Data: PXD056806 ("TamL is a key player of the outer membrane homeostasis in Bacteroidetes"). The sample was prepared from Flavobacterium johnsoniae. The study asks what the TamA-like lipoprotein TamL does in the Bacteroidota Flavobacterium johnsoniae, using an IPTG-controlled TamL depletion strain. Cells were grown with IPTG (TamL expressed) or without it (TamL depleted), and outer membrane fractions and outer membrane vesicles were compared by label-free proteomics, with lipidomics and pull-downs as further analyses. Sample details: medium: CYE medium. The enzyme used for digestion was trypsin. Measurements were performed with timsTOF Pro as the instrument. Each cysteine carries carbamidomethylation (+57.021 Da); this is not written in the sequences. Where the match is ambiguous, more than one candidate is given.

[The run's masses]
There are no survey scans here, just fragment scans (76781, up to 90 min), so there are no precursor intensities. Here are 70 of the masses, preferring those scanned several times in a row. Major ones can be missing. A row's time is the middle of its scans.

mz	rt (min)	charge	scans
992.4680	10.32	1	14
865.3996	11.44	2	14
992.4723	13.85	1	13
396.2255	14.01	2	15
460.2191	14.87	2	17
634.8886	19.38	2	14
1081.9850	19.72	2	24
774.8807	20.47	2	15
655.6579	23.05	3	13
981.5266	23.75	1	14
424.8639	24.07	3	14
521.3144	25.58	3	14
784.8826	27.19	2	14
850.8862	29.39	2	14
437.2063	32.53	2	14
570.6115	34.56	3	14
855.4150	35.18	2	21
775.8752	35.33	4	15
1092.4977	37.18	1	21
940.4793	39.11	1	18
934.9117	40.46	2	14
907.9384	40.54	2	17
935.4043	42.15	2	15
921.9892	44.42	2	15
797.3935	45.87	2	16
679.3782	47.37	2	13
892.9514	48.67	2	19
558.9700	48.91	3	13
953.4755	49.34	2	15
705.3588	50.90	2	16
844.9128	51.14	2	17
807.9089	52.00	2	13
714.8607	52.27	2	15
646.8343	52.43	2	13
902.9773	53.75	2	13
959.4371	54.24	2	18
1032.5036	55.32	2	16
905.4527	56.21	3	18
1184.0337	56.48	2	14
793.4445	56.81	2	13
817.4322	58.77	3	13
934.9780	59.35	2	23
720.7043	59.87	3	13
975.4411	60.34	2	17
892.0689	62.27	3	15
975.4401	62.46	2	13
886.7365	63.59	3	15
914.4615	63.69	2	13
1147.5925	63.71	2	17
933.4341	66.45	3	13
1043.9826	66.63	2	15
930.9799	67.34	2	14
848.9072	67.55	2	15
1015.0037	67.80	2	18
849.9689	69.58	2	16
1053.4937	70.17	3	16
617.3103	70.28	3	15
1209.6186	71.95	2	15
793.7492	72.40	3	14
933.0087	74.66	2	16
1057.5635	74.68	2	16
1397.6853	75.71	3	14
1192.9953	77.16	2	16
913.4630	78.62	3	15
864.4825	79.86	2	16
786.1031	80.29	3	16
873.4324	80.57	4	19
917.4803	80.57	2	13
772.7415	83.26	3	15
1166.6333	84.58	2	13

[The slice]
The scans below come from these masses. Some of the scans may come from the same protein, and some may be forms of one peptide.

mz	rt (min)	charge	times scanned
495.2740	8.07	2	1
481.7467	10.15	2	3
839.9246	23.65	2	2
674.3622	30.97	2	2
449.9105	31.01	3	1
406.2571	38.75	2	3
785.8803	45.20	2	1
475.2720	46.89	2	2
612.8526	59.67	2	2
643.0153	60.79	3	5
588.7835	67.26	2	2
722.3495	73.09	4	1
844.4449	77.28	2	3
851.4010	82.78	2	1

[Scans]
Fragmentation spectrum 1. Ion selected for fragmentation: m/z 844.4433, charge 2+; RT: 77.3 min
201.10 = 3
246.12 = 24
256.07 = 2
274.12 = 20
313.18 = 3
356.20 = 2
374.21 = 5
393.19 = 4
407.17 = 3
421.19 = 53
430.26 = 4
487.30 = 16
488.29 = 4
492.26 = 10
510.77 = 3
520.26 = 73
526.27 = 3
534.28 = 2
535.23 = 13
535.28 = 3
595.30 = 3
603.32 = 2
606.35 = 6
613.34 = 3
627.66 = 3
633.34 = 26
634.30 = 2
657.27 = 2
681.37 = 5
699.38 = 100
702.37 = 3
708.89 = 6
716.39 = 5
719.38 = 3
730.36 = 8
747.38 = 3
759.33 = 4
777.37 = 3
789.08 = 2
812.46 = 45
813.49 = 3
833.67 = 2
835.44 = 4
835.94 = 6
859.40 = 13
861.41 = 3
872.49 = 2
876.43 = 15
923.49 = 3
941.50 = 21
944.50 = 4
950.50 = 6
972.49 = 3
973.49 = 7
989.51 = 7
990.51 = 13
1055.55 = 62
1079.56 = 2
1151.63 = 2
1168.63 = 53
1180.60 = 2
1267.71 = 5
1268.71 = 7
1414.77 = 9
Peptide: CIFVINELPDLQAR, almost certain, 99%
Annotation: 246.12 [a2], 274.12 [b2], 374.21 [y3], 393.19 [a3], 421.19 [b3], 487.30 [y4], 492.26 [a4], 520.26 [b4], 633.34 [b5], 681.37 [y6-H2O], 699.38 [y6], 730.36 [b6-NH3], 747.38 [b6], 812.46 [y7], 835.44 [precursor-H2O²⁺], 835.94 [precursor-NH3²⁺], 859.40 [b7-NH3], 876.43 [b7], 923.49 [y8-H2O], 941.50 [y8], 972.49 [b8-NH3], 989.51 [b8], 1055.55 [y9], 1168.63 [y10], 1414.77 [y12]

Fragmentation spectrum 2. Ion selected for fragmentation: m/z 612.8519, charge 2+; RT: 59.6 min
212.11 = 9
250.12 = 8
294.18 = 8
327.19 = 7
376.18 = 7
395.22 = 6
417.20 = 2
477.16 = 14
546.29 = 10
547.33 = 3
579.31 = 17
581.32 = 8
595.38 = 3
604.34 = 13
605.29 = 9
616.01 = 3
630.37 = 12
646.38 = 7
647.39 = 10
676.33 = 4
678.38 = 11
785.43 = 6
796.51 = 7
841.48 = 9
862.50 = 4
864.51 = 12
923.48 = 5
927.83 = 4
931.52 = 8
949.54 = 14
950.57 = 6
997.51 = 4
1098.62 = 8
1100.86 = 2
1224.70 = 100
Peptide: KFSIAVPSTFK, almost certain, 99%
Annotation: 294.18 [y2], 395.22 [y3], 547.33 [b5], 579.31 [y5], 604.34 [precursor-NH3²⁺], 678.38 [y6], 862.50 [y8], 931.52 [b9], 949.54 [y9], 1224.70 [precursor]

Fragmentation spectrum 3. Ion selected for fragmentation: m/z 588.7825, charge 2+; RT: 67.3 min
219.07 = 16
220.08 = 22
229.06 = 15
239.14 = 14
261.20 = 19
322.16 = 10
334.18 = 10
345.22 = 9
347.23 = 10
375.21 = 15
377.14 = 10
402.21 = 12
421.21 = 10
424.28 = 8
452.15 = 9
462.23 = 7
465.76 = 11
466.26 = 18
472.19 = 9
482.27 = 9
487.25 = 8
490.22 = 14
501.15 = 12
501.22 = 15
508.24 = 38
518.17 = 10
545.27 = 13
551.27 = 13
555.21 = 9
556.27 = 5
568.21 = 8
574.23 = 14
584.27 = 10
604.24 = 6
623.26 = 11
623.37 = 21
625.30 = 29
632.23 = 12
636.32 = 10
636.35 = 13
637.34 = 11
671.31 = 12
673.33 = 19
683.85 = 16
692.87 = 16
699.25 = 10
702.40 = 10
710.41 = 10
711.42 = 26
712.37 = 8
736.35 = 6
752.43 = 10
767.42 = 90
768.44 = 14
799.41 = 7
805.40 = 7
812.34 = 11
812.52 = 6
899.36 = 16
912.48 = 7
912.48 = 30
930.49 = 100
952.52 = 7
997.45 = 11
Peptide: DMYGSYISKL, almost certain, 99%
Annotation: 229.06 [b2-H2O], 347.23 [y3], 375.21 [y7-H2O²⁺], 421.21 [int(GSYI)], 465.76 [y8²⁺], 623.37 [y5], 699.25 [b6-H2O], 710.41 [y6], 767.42 [y7], 812.34 [b7-H2O], 899.36 [b8-H2O], 912.48 [y8-H2O], 930.49 [y8]

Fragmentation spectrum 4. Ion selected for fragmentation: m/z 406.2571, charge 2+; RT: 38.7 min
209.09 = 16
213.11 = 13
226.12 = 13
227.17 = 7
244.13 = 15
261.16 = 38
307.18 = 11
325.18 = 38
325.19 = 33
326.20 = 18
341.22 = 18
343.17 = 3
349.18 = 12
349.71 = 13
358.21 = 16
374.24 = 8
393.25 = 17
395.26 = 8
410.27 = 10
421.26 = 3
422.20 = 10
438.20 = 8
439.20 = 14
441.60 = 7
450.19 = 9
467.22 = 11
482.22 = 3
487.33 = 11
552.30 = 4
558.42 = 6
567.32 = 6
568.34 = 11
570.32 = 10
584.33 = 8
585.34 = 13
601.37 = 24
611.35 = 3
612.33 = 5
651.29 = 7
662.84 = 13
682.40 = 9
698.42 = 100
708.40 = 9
Peptide: IPNLINK, highly likely, 85%
Annotation: 227.17 [int(LI)], 244.13 [y2-NH3], 261.16 [y2], 307.18 [b3-H2O], 325.19 [b3], 341.22 [int(NLI)], 349.71 [y6²⁺], 374.24 [y3], 487.33 [y4], 601.37 [y5], 698.42 [y6]

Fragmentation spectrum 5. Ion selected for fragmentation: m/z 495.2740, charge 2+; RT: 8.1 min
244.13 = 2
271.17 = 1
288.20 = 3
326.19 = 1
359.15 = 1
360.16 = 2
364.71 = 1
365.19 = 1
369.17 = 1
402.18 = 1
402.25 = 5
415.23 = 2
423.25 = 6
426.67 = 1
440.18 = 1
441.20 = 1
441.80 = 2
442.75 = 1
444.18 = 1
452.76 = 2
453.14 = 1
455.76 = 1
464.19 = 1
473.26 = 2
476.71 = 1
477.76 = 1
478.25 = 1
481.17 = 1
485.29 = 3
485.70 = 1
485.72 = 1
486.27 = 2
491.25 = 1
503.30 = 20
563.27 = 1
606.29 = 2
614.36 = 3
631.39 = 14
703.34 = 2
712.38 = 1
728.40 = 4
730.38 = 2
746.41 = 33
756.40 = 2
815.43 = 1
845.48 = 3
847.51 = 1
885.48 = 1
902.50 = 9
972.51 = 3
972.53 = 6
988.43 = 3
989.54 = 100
Peptide: SGVDKTNLR, almost certain, 99%
Annotation: 244.13 [b3], 271.17 [y2-NH3], 288.20 [y2], 359.15 [b4], 364.71 [y6-H2O²⁺], 365.19 [y6-NH3²⁺], 402.25 [y3], 423.25 [y7²⁺], 442.75 [y8-H2O²⁺], 485.29 [y4-H2O], 486.27 [precursor-H2O²⁺], 503.30 [y4], 614.36 [y5-NH3], 631.39 [y5], 728.40 [y6-H2O], 746.41 [y6], 815.43 [b8], 845.48 [y7], 885.48 [y8-NH3], 902.50 [y8], 989.54 [precursor]

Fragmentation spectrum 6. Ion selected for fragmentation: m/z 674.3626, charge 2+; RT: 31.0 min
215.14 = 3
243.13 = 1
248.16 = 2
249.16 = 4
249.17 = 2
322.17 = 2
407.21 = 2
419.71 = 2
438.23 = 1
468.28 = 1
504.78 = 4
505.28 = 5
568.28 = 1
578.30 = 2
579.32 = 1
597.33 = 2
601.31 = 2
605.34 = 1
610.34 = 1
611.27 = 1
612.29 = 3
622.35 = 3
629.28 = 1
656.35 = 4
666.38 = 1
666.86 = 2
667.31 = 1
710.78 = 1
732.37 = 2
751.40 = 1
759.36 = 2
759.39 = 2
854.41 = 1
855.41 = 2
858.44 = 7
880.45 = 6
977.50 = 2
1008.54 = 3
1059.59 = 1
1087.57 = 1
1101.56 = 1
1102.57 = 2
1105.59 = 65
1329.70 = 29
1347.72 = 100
Peptide: ELPKEEQFVTK, almost certain, 99%
Annotation: 215.14 [a2], 243.13 [b2], 248.16 [y2], 322.17 [b3-H2O], 468.28 [b4], 504.78 [y8²⁺], 505.28 [y8²⁺ iso1], 579.32 [b5-H2O], 597.33 [b5], 601.31 [b10²⁺], 605.34 [y5-NH3], 622.35 [y5], 751.40 [y6], 854.41 [b7], 880.45 [y7], 1008.54 [y8], 1087.57 [y9-H2O], 1105.59 [y9], 1347.72 [precursor]

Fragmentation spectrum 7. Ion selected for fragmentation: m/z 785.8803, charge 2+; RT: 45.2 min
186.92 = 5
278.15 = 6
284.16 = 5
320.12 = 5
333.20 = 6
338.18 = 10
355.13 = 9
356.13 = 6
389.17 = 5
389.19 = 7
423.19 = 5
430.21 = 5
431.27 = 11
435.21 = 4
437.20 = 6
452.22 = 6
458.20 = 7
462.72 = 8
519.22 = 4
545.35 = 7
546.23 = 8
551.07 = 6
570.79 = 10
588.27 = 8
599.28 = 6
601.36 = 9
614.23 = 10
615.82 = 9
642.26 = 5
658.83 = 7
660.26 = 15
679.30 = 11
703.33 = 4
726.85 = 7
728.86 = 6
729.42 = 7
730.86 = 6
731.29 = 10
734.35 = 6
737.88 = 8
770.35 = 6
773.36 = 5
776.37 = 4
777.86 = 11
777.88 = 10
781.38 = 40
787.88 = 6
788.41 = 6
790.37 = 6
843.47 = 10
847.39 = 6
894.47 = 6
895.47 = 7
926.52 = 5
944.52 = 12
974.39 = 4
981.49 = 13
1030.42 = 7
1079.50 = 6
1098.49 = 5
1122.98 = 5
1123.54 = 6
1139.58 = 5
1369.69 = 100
Peptide: SNDFLNVFLNEMK, about even, 60%
Annotation: 389.19 [y3-H2O], 781.38 [y6], 790.37 [b7], 1369.69 [y11]

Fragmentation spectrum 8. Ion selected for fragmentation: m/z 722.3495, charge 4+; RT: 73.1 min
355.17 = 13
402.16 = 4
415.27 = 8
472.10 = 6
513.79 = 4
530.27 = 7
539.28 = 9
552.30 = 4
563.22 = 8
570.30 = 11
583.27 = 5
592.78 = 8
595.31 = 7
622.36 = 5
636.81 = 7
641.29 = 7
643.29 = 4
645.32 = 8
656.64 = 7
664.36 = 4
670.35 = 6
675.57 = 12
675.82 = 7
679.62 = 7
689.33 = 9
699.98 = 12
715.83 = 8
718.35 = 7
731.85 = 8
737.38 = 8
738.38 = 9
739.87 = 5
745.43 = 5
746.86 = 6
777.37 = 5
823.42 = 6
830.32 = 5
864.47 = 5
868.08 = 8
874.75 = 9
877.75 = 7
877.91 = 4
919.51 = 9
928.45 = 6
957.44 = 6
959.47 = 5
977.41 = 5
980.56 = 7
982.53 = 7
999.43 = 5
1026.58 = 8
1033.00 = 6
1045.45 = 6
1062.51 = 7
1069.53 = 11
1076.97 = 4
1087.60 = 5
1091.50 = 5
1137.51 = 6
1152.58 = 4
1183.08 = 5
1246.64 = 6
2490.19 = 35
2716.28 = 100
Peptide: GLPEGAELGPHGIMVFHDYEDGLAYAK, about even, 60%
Annotation: 563.22 [int(FHDY)], 622.36 [y6], 641.29 [y11²⁺], 737.38 [y7], 877.91 [y15-NH3²⁺], 2490.19 [y23], 2716.28 [y25]

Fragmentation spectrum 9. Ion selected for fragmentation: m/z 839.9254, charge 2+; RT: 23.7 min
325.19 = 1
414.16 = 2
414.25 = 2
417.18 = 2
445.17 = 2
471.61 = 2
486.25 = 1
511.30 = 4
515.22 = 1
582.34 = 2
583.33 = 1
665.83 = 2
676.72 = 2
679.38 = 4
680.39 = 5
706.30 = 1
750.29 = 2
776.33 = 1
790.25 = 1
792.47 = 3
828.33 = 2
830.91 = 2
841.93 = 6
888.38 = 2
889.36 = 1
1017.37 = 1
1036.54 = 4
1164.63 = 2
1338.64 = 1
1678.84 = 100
Peptide: AENEAKEDIPAPAPAR, highly likely, 90%
Annotation: 414.25 [y4], 511.30 [y5], 515.22 [b5], 582.34 [y6], 679.38 [y7], 792.47 [y8], 830.91 [precursor-H2O²⁺], 1036.54 [y10], 1164.63 [y11], 1678.84 [precursor]

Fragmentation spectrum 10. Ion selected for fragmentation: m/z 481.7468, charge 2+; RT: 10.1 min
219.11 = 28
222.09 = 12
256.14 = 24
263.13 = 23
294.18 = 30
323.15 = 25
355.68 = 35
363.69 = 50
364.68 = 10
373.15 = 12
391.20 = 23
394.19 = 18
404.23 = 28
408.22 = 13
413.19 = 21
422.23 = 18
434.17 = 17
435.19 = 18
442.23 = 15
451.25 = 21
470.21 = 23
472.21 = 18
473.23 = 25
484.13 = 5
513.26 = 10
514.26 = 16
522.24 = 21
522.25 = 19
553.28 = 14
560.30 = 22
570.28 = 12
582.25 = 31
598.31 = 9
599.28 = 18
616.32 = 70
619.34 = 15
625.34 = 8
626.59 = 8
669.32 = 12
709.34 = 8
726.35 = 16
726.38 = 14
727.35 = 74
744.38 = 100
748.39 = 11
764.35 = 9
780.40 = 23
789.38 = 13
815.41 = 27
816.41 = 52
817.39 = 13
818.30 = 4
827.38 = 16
Peptide: FAQGHQFK, almost certain, 99%
Annotation: 219.11 [b2], 294.18 [y2], 323.15 [int(QGH)], 394.19 [int(AQGH)], 404.23 [y3-H2O], 408.22 [y7²⁺], 413.19 [int(HQF)], 422.23 [y3], 470.21 [int(GHQF)], 473.23 [precursor-NH3²⁺], 599.28 [y5-NH3], 616.32 [y5], 669.32 [b6], 727.35 [y6-NH3], 744.38 [y6], 815.41 [y7]

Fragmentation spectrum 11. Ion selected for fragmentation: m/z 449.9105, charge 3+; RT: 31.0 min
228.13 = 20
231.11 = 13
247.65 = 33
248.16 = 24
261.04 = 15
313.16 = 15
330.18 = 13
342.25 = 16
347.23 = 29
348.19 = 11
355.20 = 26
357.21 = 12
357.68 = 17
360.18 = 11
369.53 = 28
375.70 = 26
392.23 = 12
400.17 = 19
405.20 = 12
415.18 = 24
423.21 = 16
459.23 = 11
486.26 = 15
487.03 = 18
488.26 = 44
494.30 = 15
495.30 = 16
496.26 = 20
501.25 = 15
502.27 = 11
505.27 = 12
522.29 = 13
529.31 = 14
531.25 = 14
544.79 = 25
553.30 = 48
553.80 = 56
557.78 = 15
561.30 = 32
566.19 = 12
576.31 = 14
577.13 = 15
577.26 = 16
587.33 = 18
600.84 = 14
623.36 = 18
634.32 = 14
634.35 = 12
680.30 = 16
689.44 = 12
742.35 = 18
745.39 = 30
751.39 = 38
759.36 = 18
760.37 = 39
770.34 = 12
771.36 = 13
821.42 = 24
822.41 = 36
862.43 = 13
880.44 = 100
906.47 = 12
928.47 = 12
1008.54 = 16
Same neutral mass as scan 6, in a different charge state and at about the same time. Shared peaks include that scan's y2, y6, y7 and y8.
Peptide: ELPKEEQFVTK, almost certain, 99%
Annotation: 247.65 [y4²⁺], 248.16 [y2], 330.18 [int(FVT-H2O)], 347.23 [y3], 348.19 [int(FVT)], 355.20 [int(PKE)], 494.30 [y4], 496.26 [y8-NH3²⁺], 501.25 [b8²⁺], 544.79 [y9-NH3²⁺], 553.30 [y9²⁺], 553.80 [y9²⁺ iso1], 600.84 [y10-H2O²⁺], 751.39 [y6], 759.36 [int(PKEEQF)], 862.43 [y7-H2O], 880.44 [y7], 1008.54 [y8]

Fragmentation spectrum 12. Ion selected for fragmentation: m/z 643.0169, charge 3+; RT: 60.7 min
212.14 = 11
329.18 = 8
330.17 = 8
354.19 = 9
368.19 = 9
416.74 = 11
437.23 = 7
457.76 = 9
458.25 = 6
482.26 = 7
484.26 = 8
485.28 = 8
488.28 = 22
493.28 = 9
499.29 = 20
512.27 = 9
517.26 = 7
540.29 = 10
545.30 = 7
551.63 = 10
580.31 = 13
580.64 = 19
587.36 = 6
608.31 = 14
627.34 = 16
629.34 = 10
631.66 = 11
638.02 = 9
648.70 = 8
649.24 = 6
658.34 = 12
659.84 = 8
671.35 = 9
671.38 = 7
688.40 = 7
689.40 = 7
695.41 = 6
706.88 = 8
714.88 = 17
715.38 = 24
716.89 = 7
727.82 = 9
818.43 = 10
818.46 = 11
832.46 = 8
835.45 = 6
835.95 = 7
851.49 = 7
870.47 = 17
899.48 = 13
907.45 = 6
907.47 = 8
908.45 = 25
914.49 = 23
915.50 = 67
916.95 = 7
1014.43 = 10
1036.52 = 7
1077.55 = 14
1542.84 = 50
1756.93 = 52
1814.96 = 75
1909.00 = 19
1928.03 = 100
Peptide: IGSQILTHYPETVEIAR, almost certain, 99%
Annotation: 330.17 [int(ETV)], 368.19 [b4-H2O], 416.74 [b8-H2O²⁺], 457.76 [y8²⁺], 482.26 [b5-NH3], 488.28 [y4], 499.29 [b5], 587.36 [y5], 658.34 [y11²⁺], 671.38 [y6-NH3], 688.40 [y6], 695.41 [b7-H2O], 714.88 [y12²⁺], 715.38 [y12²⁺ iso1], 832.46 [b8-H2O], 835.45 [y14²⁺], 835.95 [y14²⁺ iso1], 870.47 [y15-NH3²⁺], 907.47 [y16²⁺], 914.49 [y8], 1077.55 [y9], 1756.93 [y15]

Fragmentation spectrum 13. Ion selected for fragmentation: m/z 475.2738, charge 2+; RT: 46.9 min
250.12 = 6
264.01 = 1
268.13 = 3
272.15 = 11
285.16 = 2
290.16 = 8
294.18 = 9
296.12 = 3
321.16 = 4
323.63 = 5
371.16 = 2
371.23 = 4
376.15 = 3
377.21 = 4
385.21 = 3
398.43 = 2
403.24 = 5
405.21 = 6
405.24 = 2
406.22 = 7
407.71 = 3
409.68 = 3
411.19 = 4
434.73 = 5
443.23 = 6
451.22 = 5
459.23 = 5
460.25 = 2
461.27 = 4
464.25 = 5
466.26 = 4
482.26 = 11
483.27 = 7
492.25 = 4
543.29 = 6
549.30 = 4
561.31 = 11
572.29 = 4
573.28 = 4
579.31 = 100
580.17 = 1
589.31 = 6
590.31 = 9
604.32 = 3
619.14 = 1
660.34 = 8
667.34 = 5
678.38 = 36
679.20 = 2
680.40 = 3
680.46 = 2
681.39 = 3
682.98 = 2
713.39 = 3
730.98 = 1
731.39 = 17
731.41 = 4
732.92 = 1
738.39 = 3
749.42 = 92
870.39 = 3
Relative to scan 2, the neutral mass is about 275.16 Da lighter. Shared peaks include that scan's y2, y5 and y6.
Peptide: SIAVPSTFK, almost certain, 99%
Annotation: 290.16 [y5²⁺], 294.18 [y2], 371.23 [b4], 385.21 [int(VPST)], 464.25 [y4-H2O], 466.26 [precursor-H2O²⁺], 482.26 [y4], 561.31 [y5-H2O], 579.31 [y5], 678.38 [y6], 731.41 [y7-H2O], 749.42 [y7]

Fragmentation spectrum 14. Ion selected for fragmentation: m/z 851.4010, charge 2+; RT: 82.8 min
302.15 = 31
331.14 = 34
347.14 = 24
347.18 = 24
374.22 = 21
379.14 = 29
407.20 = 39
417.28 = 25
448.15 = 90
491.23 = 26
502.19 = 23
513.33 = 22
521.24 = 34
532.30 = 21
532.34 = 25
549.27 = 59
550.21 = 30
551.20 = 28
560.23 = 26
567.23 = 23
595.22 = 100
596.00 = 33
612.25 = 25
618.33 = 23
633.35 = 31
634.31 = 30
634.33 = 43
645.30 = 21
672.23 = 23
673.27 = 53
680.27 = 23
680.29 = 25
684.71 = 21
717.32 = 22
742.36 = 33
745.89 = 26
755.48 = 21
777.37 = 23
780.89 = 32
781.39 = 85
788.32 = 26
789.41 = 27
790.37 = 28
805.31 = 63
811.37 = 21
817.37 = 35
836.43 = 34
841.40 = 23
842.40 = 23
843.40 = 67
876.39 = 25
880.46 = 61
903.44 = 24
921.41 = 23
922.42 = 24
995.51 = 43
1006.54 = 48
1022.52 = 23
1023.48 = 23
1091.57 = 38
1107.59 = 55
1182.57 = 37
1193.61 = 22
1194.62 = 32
Peptide: MSNDFLNVFLNEMK, almost certain, 99%
Annotation: 407.20 [y3], 448.15 [b4], 521.24 [y4], 567.23 [a5], 595.22 [b5], 634.33 [y5], 742.36 [y12²⁺], 777.37 [y13-NH3²⁺], 781.39 [y6], 805.31 [b7-NH3], 842.40 [precursor-H2O²⁺], 880.46 [y7], 921.41 [b8], 922.42 [b8 iso1], 1107.59 [y9]

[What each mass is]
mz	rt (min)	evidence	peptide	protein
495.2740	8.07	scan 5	SGVDKTNLR	Magnesium chelatase subunit I (A0A1M5QNE8)
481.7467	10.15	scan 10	FAQGHQFK	Magnesium chelatase subunit I (A0A1M5QNE8)
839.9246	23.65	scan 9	AENEAKEDIPAPAPAR	Cytochrome c biogenesis protein, transmembrane region (A5FHZ7)
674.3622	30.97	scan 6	ELPKEEQFVTK	Cytochrome c biogenesis protein, transmembrane region (A5FHZ7)
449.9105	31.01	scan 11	ELPKEEQFVTK	Cytochrome c biogenesis protein, transmembrane region (A5FHZ7)
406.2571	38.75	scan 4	IPNLINK	Kdo domain containing protein (A0A1M5P7I4)
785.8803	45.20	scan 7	SNDFLNVFLNEMK (uncertain)	Roadblock/LC7 domain-containing protein (A0A1M6P028), if the peptide is right
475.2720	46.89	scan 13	SIAVPSTFK	Cytochrome c biogenesis protein, transmembrane region (A5FHZ7)
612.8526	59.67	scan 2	KFSIAVPSTFK	Cytochrome c biogenesis protein, transmembrane region (A5FHZ7)
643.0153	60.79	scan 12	IGSQILTHYPETVEIAR	Magnesium chelatase subunit I (A0A1M5QNE8)
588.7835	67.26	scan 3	DMYGSYISKL	Magnesium chelatase subunit I (A0A1M5QNE8)
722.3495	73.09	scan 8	GLPEGAELGPHGIMVFHDYEDGLAYAK (uncertain)	Cytochrome c biogenesis protein, transmembrane region (A5FHZ7), if the peptide is right
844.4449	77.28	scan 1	CIFVINELPDLQAR	Magnesium chelatase subunit I (A0A1M5QNE8)
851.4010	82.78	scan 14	MSNDFLNVFLNEMK	Roadblock/LC7 domain-containing protein (A0A1M6P028)

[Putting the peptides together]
- Scans 1, 3, 5, 10 and 12: 5 peptides of Magnesium chelatase subunit I (SAMN05444388_10792, A0A1M5QNE8). These scans cover residues 179-192, 244-260, 329-337 and 470-487 of its 487 residues.
- Scans 2, 6, 9, 11 and 13: 4 peptides of Cytochrome c biogenesis protein, transmembrane region (Fjoh_2139, A5FHZ7). These scans cover residues 156-166, 206-221 and 620-630 of its 695 residues. Scan 8 may belong here too.